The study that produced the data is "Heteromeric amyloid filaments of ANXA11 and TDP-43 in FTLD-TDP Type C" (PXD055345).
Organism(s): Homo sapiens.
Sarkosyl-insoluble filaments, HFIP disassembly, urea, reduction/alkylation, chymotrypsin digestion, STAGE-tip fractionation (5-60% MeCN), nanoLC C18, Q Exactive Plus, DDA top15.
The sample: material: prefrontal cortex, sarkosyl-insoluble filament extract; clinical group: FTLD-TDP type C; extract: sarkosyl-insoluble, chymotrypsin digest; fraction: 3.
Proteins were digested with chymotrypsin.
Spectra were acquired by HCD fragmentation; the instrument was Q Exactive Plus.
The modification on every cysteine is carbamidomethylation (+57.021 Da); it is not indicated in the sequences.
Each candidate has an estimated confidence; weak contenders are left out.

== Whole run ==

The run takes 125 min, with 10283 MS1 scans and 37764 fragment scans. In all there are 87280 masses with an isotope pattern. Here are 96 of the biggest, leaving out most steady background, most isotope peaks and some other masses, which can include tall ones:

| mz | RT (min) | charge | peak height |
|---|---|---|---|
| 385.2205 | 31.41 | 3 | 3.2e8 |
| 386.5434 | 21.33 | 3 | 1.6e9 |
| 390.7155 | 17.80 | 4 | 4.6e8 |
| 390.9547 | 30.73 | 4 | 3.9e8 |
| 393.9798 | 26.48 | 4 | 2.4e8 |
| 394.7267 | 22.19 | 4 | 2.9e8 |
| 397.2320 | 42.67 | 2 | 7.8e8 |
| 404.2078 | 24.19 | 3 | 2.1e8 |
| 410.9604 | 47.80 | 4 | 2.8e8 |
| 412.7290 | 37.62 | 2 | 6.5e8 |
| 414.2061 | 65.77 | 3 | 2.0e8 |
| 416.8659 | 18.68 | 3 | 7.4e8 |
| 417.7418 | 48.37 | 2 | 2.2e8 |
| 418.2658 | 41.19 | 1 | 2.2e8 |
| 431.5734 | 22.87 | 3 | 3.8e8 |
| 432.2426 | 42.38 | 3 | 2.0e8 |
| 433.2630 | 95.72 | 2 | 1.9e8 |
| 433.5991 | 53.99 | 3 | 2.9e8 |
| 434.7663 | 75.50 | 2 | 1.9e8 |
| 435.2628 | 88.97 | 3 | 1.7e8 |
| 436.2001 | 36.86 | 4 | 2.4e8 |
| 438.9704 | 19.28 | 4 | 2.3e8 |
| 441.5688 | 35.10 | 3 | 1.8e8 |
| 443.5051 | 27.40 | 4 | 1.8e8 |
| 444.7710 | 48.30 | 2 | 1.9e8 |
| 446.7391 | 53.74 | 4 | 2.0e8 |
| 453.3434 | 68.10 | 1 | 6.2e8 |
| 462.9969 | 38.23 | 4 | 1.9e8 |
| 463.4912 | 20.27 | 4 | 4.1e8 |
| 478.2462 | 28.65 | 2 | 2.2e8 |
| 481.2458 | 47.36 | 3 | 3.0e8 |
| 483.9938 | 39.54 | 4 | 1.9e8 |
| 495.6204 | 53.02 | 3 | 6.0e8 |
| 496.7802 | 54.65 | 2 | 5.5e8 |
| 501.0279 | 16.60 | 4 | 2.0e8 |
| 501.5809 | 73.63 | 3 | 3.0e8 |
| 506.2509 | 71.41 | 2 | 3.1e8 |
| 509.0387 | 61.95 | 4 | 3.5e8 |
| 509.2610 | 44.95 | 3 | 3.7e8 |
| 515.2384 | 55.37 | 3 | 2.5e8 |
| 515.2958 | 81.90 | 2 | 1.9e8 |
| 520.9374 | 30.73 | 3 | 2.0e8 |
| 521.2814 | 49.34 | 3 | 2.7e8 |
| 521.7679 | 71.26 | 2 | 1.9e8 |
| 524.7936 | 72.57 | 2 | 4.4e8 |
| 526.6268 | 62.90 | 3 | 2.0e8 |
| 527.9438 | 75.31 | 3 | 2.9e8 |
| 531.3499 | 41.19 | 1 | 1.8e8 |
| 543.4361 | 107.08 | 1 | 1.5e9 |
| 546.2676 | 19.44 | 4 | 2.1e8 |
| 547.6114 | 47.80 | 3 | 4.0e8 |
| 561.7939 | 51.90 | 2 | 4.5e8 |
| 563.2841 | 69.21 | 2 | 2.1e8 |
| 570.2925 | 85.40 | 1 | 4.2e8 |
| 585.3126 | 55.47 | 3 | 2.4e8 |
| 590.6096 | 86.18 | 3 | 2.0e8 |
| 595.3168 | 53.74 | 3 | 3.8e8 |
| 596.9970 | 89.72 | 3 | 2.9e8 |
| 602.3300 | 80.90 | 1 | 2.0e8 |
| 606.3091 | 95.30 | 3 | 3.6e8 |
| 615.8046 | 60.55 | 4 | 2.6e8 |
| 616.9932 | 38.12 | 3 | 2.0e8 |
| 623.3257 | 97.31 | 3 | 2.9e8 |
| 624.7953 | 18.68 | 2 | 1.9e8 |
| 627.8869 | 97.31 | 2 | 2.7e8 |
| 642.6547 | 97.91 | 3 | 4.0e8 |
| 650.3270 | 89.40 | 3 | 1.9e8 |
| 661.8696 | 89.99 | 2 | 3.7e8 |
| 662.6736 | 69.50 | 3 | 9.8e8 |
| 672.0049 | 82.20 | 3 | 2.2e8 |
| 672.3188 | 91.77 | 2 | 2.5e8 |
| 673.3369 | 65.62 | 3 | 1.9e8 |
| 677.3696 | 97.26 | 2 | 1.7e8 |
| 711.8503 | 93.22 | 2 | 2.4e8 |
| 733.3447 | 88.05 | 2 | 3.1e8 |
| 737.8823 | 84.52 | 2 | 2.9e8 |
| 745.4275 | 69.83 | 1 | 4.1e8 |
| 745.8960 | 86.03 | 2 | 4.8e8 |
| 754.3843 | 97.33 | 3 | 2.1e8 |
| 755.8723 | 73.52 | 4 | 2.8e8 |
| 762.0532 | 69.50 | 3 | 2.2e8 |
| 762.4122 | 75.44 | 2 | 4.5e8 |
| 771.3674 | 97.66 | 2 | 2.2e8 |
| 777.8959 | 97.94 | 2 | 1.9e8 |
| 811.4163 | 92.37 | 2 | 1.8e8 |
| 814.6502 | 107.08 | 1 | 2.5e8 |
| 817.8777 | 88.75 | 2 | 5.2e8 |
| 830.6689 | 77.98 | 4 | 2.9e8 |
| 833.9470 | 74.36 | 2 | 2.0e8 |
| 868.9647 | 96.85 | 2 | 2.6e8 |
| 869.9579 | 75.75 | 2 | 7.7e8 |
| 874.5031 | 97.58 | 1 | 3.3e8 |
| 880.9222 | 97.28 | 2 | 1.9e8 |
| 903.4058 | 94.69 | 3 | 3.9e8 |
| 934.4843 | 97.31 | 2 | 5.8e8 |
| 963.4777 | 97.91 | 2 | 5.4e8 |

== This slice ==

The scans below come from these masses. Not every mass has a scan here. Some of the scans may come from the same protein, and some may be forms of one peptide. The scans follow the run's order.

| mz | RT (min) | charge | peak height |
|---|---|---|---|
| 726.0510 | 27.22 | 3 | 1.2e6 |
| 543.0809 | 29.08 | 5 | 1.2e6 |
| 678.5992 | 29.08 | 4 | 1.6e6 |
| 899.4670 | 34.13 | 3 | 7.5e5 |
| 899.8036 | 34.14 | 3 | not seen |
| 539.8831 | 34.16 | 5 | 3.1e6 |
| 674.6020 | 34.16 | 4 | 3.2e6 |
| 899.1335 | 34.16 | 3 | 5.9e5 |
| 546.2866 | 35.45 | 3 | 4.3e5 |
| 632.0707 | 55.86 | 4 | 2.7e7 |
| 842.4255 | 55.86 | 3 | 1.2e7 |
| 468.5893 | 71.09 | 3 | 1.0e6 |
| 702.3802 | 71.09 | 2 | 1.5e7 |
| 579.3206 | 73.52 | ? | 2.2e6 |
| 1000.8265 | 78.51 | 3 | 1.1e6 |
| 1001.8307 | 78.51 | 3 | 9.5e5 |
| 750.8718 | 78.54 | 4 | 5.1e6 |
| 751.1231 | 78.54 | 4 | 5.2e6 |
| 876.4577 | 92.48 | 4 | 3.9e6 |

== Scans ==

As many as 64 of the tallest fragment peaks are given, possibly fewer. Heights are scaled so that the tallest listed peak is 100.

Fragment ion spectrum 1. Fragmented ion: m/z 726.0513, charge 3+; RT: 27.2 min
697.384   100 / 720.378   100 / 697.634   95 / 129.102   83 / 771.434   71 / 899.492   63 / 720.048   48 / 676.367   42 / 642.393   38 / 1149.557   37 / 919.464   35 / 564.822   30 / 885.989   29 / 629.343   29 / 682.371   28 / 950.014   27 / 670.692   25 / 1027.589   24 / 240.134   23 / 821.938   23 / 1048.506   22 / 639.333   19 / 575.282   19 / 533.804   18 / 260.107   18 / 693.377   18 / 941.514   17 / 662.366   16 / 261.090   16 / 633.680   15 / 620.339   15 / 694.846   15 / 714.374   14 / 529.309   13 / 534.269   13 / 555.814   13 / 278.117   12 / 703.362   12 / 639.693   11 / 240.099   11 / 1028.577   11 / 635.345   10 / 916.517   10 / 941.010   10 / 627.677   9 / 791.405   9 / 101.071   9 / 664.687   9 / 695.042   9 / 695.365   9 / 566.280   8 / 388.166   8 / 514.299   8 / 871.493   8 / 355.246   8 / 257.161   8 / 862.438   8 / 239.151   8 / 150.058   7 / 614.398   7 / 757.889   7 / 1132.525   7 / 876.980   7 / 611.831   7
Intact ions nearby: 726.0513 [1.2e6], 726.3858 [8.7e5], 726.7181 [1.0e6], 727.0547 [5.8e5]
Hits: {"RVVSSIEQKTEGAEKKQQM": 0.99}
From: 14-3-3 protein zeta/delta (YWHAZ, P63104)
Assigned peaks: 101.071: imm(Q), 150.058: y1, 239.151: b2-17, 257.161: int QK, 260.107: y2-18, 261.090: y2-17, 278.117: y2, 355.246: b3, 388.166: y3-18, 514.299: b9^2+, 529.309: b5, 534.269: y4, 555.814: b10-18^2+, 564.822: b10^2+, 566.280: y10-18^2+, 575.282: y10^2+, 614.398: a6, 620.339: b11-18^2+, 629.343: b11^2+, 639.333: y11^2+, 642.393: b6, 662.366: y5, 693.377: b13^2+, 694.846: y12-17^2+, 703.362: y12^2+, 720.048: p-18^3+, 720.378: p-17^3+, 757.889: b14^2+, 771.434: b7, 791.405: y6, 821.938: b15^2+, 862.438: y7, 871.493: a8, 876.980: b16-18^2+, 885.989: b16^2+, 899.492: b8, 919.464: y8, 941.010: b17-18^2+, 941.514: b17-17^2+, 950.014: b17^2+, 1027.589: b9, 1048.506: y9, 1132.525: y10-17, 1149.557: y10

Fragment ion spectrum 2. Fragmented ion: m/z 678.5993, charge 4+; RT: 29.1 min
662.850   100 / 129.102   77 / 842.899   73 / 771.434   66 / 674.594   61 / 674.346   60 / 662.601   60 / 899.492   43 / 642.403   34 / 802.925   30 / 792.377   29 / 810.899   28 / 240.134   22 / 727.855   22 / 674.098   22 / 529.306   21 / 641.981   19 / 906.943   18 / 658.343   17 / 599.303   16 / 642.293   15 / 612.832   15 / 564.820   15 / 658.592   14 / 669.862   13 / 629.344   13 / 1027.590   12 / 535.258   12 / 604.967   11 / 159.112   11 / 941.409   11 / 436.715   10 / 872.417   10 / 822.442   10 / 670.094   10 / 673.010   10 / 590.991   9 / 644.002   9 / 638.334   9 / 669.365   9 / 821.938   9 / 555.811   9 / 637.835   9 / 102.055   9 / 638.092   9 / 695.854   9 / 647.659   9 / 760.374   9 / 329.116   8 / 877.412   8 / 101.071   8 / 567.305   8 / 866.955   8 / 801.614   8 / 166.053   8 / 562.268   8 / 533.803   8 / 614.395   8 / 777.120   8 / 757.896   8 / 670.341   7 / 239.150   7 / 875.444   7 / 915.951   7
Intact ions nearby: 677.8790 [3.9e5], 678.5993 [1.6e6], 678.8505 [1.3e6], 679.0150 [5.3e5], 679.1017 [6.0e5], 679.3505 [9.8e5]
Against scan 1, the neutral mass is about 535.24 Da heavier. Recurring here: scan 1's b5, b7, b8, b9, b10^2+, b11^2+, b14^2+ and b15^2+. Moved by the same mass, divided by the ion's charge: scan 1's y10^2+ to 842.899 (y14^2+ here), y11^2+ to 906.943 (y15^2+ here).
Hits: {"RVVSSIEQKTEGAEKKQQM(ox)AREY": 0.90}
From: 14-3-3 protein zeta/delta (YWHAZ, P63104)
Assigned peaks: 101.071: imm(Q), 102.055: imm(E), 239.150: b2-17, 529.306: b5, 535.258: y8^2+, 555.811: b10-18^2+, 562.268: y14^3+, 564.820: b10^2+, 567.305: y9-64^2+, 590.991: b16^3+, 599.303: y9^2+, 604.967: y15^3+, 629.344: b11^2+, 647.659: y16^3+, 662.601: p-64^4+, 662.850: p-64^4+ M+1, 674.098: p-18^4+, 674.346: p-17^4+, 674.594: p-17^4+ M+1, 695.854: y12-64^2+, 727.855: y12^2+, 757.896: b14^2+, 760.374: y13-64^2+, 771.434: b7, 792.377: y13^2+, 810.899: y14-64^2+, 821.938: b15^2+, 822.442: b15^2+ M+1, 842.899: y14^2+, 877.412: y7-64, 899.492: b8, 906.943: y15^2+, 941.409: y7, 1027.590: b9

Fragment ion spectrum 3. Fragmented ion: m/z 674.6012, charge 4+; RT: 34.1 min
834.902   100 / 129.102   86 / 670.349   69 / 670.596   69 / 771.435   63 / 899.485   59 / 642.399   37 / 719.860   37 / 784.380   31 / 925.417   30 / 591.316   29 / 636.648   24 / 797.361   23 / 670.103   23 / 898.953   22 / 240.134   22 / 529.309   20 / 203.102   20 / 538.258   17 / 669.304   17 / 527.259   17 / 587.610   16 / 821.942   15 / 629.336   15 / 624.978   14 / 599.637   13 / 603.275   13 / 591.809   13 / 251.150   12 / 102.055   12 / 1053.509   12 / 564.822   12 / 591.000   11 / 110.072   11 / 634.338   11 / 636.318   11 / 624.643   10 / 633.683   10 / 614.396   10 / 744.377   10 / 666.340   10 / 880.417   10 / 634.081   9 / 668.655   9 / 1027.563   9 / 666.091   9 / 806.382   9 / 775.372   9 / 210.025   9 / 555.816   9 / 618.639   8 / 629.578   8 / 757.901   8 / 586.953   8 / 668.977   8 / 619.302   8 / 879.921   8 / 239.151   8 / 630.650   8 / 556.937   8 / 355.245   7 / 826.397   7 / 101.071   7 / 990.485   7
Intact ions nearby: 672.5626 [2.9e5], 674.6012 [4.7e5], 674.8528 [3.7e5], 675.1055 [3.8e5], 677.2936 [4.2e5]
Relative to scan 2, the neutral mass is about 15.99 Da lighter. Recurring here: scan 2's b5, b7, b8, b10^2+, b11^2+, b14^2+, b15^2+ and b16^3+. Moved by the same mass, divided by the ion's charge: that scan's y7 to 925.417, y8^2+ to 527.259, y9^2+ to 591.316, y12^2+ to 719.860, y13^2+ to 784.380.
Hits: {"RVVSSIEQKTEGAEKKQQMAREY": 0.99}
From: 14-3-3 protein zeta/delta (YWHAZ, P63104)
Assigned peaks: 101.071: imm(Q), 102.055: imm(E), 239.151: b2-17, 355.245: b3, 527.259: y8^2+, 529.309: b5, 538.258: y4, 555.816: b10-18^2+, 556.937: y14^3+, 564.822: b10^2+, 591.000: b16^3+, 591.316: y9^2+, 599.637: y15^3+, 614.396: a6, 629.336: b11^2+, 633.683: b17^3+, 642.399: b6, 669.304: y5, 670.103: p-18^4+, 670.349: p-17^4+, 670.596: p-17^4+ M+1, 719.860: y12^2+, 757.901: b14^2+, 771.435: b7, 775.372: y13-18^2+, 784.380: y13^2+, 797.361: y6, 821.942: b15^2+, 826.397: y14-17^2+, 834.902: y14^2+, 898.953: y15^2+, 899.485: b8, 925.417: y7, 1053.509: y8

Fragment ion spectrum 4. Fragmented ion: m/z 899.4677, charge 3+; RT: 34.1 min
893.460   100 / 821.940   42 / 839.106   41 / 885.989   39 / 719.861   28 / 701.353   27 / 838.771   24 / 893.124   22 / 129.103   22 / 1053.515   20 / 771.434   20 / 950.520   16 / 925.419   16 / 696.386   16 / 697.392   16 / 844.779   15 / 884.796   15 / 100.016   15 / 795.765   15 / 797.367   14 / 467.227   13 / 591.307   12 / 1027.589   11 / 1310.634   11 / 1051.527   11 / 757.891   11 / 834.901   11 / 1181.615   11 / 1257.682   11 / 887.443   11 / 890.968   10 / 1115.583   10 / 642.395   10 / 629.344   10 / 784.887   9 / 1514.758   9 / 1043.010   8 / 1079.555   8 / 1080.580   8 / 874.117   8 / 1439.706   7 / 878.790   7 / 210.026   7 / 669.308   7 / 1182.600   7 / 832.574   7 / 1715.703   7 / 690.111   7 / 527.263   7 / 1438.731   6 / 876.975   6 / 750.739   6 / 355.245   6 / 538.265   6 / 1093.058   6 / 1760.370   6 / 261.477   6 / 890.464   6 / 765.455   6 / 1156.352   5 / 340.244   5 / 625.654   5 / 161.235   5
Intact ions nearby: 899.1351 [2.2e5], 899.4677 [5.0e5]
Hits: {"RVVSSIEQKTEGAEKKQQMAREY isolated at M+1": 0.99}
From: 14-3-3 protein zeta/delta (YWHAZ, P63104)
Assigned peaks: 355.245: b3, 467.227: y3, 527.263: y8^2+, 538.265: y4, 591.307: y9^2+, 629.344: b11^2+, 642.395: b6, 669.308: y5, 719.861: y12^2+, 757.891: b14^2+, 771.434: b7, 797.367: y6, 821.940: b15^2+, 834.901: y14^2+, 876.975: b16-18^2+, 885.989: b16^2+, 893.124: p-18^3+, 893.460: p-17^3+, 925.419: y7, 1027.589: b9, 1053.515: y8, 1079.555: b19^2+, 1181.615: y9, 1257.682: b11, 1310.634: y10, 1438.731: y12, 1514.758: b14

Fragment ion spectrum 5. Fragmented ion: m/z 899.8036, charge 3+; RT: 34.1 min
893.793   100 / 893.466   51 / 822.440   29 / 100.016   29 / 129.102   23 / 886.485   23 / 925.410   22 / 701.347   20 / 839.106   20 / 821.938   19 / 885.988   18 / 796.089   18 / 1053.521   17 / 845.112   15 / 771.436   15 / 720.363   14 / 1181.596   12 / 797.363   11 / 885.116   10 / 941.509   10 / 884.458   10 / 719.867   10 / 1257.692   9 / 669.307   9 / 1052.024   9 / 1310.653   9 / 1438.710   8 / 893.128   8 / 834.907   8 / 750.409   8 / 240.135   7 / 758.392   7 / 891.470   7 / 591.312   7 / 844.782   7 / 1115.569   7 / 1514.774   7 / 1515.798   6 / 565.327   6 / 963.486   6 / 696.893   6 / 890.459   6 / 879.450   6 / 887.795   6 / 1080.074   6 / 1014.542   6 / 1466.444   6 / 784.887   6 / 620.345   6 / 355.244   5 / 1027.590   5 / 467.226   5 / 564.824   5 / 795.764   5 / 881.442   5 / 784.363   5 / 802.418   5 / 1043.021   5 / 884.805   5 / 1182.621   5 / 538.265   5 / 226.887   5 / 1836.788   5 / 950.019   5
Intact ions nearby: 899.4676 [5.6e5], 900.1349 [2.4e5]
Hits: {"RVVSSIEQKTEGAEKKQQMAREY isolated at M+2": 0.99}
From: 14-3-3 protein zeta/delta (YWHAZ, P63104)
Assigned peaks: 355.244: b3, 467.226: y3, 538.265: y4, 564.824: b10^2+, 565.327: b10^2+ M+1, 591.312: y9^2+, 620.345: b11-18^2+, 669.307: y5, 719.867: y12^2+, 720.363: y12^2+ M+1, 771.436: b7, 797.363: y6, 821.938: b15^2+, 822.440: b15^2+ M+1, 834.907: y14^2+, 885.988: b16^2+, 886.485: b16^2+ M+1, 893.128: p-18^3+, 893.466: p-17^3+, 893.793: p-17^3+ M+1, 925.410: y7, 941.509: b17-17^2+, 950.019: b17^2+, 1027.590: b9, 1053.521: y8, 1181.596: y9, 1257.692: b11, 1310.653: y10, 1438.710: y12, 1514.774: b14

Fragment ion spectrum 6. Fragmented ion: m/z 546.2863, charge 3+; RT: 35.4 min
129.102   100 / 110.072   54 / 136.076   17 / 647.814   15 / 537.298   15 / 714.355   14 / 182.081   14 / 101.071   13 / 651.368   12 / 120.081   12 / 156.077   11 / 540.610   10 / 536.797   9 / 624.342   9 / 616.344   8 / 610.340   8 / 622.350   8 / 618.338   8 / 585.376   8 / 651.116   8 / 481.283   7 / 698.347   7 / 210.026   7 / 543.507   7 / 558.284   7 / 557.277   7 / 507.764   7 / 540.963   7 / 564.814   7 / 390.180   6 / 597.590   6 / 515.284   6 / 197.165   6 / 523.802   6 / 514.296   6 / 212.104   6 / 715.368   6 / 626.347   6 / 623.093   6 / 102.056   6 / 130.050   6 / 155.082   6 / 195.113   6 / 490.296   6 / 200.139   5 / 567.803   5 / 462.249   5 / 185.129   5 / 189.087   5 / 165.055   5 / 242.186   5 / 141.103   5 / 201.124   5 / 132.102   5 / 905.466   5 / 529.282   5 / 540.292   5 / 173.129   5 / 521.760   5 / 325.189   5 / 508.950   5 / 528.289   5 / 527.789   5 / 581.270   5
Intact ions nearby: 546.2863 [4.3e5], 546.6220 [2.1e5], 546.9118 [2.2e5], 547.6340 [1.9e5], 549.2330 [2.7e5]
Hits: {"KLTPASSTHPNLHAY": 0.90}
From: Exopolyphosphatase PRUNE1 (PRUNE1, Q86TP1)
Assigned peaks: 110.072: imm(H), 136.076: imm(Y), 182.081: y1, 242.186: b2, 325.189: int PNL, 390.180: y3, 462.249: b9^2+, 540.292: p-18^3+, 540.610: p-17^3+, 567.803: b11^2+, 581.270: int PASSTH, 624.342: b12^2+, 647.814: y12^2+, 698.347: y13^2+, 714.355: y6, 905.466: b9-18

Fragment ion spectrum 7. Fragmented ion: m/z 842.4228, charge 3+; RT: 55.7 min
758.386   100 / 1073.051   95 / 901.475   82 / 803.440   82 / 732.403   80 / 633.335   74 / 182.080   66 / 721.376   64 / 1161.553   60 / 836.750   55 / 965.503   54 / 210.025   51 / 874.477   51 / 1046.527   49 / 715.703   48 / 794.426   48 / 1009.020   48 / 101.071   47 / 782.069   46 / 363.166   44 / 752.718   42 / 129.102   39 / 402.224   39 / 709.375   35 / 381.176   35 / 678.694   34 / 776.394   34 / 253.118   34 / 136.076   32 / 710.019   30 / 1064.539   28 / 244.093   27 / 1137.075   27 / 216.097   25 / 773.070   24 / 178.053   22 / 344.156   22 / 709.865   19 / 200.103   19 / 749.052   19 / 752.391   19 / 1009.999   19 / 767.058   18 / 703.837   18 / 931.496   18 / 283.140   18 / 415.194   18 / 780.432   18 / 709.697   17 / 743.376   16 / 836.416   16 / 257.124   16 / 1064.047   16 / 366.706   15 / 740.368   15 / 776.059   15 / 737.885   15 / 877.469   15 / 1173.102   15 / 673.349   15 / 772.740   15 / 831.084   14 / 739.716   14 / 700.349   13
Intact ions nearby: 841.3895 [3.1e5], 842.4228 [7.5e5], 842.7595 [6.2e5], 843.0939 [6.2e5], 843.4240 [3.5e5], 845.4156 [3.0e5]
Hits: {"RYLAEVAAGDDKKGIVDQSQQAY": 0.99}
From: 14-3-3 protein zeta/delta (YWHAZ, P63104)
Assigned peaks: 101.071: imm(Q), 136.076: imm(Y), 182.080: y1, 200.103: int QA, 216.097: int QS, 244.093: int DQ, 253.118: y2, 257.124: int QQ, 344.156: int QSQ, 363.166: y3-18, 366.706: b6^2+, 381.176: y3, 402.224: b7^2+, 415.194: int SQQA, 633.335: b5, 709.375: b13^2+, 732.403: b6, 737.885: b14^2+, 740.368: y13^2+, 794.426: b15^2+, 803.440: b7, 836.416: p-18^3+, 836.750: p-17^3+, 874.477: b8, 901.475: b17^2+, 931.496: b9, 965.503: b18^2+, 1009.020: b19^2+, 1046.527: b10, 1064.047: b20-18^2+, 1064.539: b20-17^2+, 1073.051: b20^2+, 1137.075: b21^2+, 1161.553: b11

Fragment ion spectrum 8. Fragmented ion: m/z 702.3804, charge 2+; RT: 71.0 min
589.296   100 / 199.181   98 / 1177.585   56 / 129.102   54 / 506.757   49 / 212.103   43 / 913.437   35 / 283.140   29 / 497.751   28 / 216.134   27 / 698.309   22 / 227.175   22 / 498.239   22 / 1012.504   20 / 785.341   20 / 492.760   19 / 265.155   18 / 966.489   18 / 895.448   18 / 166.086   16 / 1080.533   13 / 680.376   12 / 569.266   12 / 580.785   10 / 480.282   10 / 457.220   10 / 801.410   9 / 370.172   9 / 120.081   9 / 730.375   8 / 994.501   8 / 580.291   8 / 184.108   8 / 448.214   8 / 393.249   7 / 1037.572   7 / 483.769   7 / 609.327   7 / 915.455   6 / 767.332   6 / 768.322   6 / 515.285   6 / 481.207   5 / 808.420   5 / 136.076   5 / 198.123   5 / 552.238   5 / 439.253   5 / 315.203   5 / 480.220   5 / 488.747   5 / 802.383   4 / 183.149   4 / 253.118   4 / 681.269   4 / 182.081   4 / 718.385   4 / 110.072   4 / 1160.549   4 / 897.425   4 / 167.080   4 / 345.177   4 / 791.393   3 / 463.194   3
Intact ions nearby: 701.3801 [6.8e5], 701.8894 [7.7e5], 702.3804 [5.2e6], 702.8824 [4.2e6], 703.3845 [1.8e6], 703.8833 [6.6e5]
Hits: {"LIPNASQAESKVF": 0.99}
From: 14-3-3 protein zeta/delta (YWHAZ, P63104)
Assigned peaks: 120.081: imm(F), 166.086: y1, 184.108: int PN-28, 198.123: int SK-18, 199.181: a2, 212.103: int PN, 216.134: int SK, 227.175: b2, 265.155: y2, 283.140: int PNA, 315.203: int SKV, 345.177: int ESK, 370.172: int PNAS, 393.249: y3, 480.282: y4, 569.266: int PNASQA, 580.291: y11-18^2+, 580.785: y11-17^2+, 589.296: y11^2+, 609.327: y5, 791.393: y7-17, 808.420: y7, 895.448: y8, 966.489: y9, 1080.533: y10, 1160.549: y11-17, 1177.585: y11

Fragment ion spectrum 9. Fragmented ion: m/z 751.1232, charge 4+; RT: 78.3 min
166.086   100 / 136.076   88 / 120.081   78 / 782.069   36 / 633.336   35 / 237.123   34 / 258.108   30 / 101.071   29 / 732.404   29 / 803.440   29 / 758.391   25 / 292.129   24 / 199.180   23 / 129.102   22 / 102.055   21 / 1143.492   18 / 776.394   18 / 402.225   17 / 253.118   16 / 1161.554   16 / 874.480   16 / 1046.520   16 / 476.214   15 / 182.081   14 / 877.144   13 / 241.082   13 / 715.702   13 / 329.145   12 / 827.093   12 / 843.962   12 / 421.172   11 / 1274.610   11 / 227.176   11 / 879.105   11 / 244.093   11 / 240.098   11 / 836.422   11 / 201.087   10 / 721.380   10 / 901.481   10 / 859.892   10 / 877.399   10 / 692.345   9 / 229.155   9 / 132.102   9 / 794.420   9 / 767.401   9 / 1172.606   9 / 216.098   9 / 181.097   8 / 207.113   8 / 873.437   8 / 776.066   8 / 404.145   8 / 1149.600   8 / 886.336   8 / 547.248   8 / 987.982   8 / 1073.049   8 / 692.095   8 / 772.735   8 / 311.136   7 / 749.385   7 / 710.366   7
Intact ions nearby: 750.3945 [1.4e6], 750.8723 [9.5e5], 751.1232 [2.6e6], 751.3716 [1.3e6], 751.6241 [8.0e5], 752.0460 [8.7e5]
Hits: {"RYLAEVAAGDDKKGIVDQSQQAYQEAF isolated at M+1": 0.99}
From: 14-3-3 protein zeta/delta (YWHAZ, P63104)
Assigned peaks: 101.071: imm(Q), 102.055: imm(E), 120.081: imm(F), 136.076: imm(Y), 166.086: y1, 201.087: int AE, 216.098: int QS, 237.123: y2, 240.098: int QE-18, 244.093: int DQ, 258.108: int QE, 292.129: int YQ, 311.136: int QEA-18, 329.145: int QEA, 402.225: b7^2+, 421.172: int YQE, 476.214: y4-18, 633.336: b5, 715.702: b20^3+, 732.404: b6, 758.391: b21^3+, 782.069: b22^3+, 794.420: b15^2+, 803.440: b7, 836.422: b23^3+, 843.962: b16^2+, 874.480: b8, 879.105: b24^3+, 901.481: b17^2+, 1046.520: b10, 1073.049: b20^2+, 1161.554: b11, 1172.606: b22^2+

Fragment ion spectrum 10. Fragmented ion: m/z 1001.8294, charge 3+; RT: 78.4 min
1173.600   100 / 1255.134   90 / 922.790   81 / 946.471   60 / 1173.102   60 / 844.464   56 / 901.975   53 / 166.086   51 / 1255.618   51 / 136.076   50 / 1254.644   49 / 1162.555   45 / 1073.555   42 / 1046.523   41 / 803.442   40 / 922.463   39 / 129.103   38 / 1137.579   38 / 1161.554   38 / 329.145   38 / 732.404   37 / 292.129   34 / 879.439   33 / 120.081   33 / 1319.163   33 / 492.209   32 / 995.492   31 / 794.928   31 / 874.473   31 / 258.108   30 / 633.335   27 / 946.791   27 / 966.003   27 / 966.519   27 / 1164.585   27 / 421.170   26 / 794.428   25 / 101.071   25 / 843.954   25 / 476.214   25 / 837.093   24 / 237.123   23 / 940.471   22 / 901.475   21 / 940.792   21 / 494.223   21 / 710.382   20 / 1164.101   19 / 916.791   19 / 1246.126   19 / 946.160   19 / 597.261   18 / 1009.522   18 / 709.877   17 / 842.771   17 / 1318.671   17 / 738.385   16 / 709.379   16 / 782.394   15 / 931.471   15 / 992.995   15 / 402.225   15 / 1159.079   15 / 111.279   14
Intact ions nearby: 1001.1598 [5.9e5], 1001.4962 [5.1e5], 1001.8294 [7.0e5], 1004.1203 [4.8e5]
Hits: {"RYLAEVAAGDDKKGIVDQ(deam)SQQAYQEAF isolated at M+2": 0.85, "none of these": 0.15}
From: 14-3-3 protein zeta/delta (YWHAZ, P63104)
Assigned peaks: 101.071: imm(Q), 120.081: imm(F), 136.076: imm(Y), 166.086: y1, 237.123: y2, 258.108: int QE, 292.129: int YQ, 329.145: int QEA, 402.225: b7^2+, 421.170: int YQE, 476.214: y4-18, 492.209: int AYQE, 494.223: y4, 633.335: b5, 709.379: b13^2+, 709.877: b13^2+ M+1, 710.382: b13^2+ M+2, 732.404: b6, 794.428: b15^2+, 794.928: b15^2+ M+1, 803.442: b7, 843.954: b16^2+, 874.473: b8, 901.475: b17^2+, 901.975: b17^2+ M+1, 966.003: b18^2+, 995.492: p-17^3+, 1009.522: b19^2+, 1046.523: b10, 1073.555: b20^2+, 1137.579: b21^2+, 1161.554: b11, 1162.555: b11 M+1, 1164.101: b22-18^2+, 1164.585: b22-17^2+, 1173.102: b22^2+, 1173.600: b22^2+ M+1, 1246.126: b23-17^2+, 1254.644: b23^2+, 1318.671: b24^2+, 1319.163: b24^2+ M+1

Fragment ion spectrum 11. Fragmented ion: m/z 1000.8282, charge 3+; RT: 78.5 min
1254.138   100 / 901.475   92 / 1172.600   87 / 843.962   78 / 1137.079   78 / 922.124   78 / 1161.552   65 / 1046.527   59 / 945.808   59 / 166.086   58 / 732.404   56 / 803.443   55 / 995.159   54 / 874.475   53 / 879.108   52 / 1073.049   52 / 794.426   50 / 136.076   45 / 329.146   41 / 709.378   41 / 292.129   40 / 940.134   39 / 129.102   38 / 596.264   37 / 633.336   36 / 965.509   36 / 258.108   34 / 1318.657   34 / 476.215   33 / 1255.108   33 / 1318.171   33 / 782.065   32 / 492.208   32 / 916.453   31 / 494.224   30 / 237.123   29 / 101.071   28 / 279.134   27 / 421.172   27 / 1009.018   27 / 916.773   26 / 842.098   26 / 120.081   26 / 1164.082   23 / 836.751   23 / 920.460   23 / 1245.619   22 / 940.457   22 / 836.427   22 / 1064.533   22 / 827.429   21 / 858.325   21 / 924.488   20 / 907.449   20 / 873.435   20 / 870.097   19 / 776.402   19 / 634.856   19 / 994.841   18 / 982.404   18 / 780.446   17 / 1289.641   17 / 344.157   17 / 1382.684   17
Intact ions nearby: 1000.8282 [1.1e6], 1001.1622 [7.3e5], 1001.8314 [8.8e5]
Compared with scan 7, the neutral mass is about 475.22 Da heavier. Shared peaks include that scan's b11, b13^2+, b15^2+, b17^2+, b18^2+, b19^2+, b20^2+ and b21^2+.
Hits: {"RYLAEVAAGDDKKGIVDQSQQAYQEAF": 0.99}
From: 14-3-3 protein zeta/delta (YWHAZ, P63104)
Assigned peaks: 101.071: imm(Q), 120.081: imm(F), 136.076: imm(Y), 166.086: y1, 237.123: y2, 258.108: int QE, 292.129: int YQ, 329.146: int QEA, 344.157: int QSQ, 421.172: int YQE, 476.215: y4-18, 492.208: int AYQE, 494.224: y4, 633.336: b5, 709.378: b13^2+, 732.404: b6, 794.426: b15^2+, 803.443: b7, 843.962: b16^2+, 874.475: b8, 901.475: b17^2+, 920.460: y16^2+, 965.509: b18^2+, 995.159: p-17^3+, 1009.018: b19^2+, 1046.527: b10, 1064.533: b20-17^2+, 1073.049: b20^2+, 1137.079: b21^2+, 1161.552: b11, 1164.082: b22-17^2+, 1172.600: b22^2+, 1245.619: b23-17^2+, 1254.138: b23^2+, 1289.641: b12, 1318.171: b24^2+, 1382.684: b25^2+

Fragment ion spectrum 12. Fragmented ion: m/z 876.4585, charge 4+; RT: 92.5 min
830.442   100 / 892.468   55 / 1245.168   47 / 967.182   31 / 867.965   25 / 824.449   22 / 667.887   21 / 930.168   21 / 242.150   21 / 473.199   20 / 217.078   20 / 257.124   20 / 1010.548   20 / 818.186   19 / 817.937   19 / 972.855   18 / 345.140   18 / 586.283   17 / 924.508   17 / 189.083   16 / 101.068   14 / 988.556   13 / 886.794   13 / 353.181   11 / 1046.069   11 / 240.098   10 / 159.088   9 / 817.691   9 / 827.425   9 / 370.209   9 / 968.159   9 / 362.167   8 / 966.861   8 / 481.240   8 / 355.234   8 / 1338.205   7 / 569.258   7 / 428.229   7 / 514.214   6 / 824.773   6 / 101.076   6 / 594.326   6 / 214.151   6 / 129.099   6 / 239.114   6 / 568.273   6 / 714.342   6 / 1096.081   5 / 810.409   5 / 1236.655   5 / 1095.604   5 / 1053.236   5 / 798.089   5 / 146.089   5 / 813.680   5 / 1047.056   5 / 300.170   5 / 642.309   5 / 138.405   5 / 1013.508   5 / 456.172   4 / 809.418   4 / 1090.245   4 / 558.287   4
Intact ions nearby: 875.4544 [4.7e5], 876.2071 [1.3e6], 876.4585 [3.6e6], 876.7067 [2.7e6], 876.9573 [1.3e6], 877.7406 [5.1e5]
Hits: unassigned

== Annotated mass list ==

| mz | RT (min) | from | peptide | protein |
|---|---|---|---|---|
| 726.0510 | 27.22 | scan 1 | RVVSSIEQKTEGAEKKQQM | YWHAZ |
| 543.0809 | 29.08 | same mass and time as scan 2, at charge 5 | RVVSSIEQKTEGAEKKQQM(ox)AREY | YWHAZ |
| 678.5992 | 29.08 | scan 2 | RVVSSIEQKTEGAEKKQQM(ox)AREY | YWHAZ |
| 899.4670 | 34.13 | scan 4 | RVVSSIEQKTEGAEKKQQMAREY isolated at M+1 | YWHAZ |
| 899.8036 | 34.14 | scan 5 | RVVSSIEQKTEGAEKKQQMAREY isolated at M+2 | YWHAZ |
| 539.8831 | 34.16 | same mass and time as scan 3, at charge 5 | RVVSSIEQKTEGAEKKQQMAREY | YWHAZ |
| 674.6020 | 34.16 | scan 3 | RVVSSIEQKTEGAEKKQQMAREY | YWHAZ |
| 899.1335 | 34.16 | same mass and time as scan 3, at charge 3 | RVVSSIEQKTEGAEKKQQMAREY | YWHAZ |
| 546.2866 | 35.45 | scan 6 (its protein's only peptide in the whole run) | KLTPASSTHPNLHAY | PRUNE1 (rests on one peptide) |
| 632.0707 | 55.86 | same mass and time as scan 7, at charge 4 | RYLAEVAAGDDKKGIVDQSQQAY | YWHAZ |
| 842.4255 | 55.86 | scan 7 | RYLAEVAAGDDKKGIVDQSQQAY | YWHAZ |
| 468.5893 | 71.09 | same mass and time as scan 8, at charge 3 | LIPNASQAESKVF | YWHAZ |
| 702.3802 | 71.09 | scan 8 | LIPNASQAESKVF | YWHAZ |
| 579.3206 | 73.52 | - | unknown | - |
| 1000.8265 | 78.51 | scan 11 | RYLAEVAAGDDKKGIVDQSQQAYQEAF | YWHAZ |
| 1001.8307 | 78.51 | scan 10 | RYLAEVAAGDDKKGIVDQ(deam)SQQAYQEAF isolated at M+2 | YWHAZ |
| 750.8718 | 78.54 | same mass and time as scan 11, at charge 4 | RYLAEVAAGDDKKGIVDQSQQAYQEAF | YWHAZ |
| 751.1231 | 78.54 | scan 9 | RYLAEVAAGDDKKGIVDQSQQAYQEAF isolated at M+1 | YWHAZ |
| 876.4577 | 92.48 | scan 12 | unknown | - |

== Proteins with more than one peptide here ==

- Scans 1, 2, 3, 4, 5, 7, 8, 9, 10 and 11: 5 peptides of 14-3-3 protein zeta/delta (YWHAZ, P63104). These scans cover residues 60-82, 105-117 and 127-153 of its 245 residues.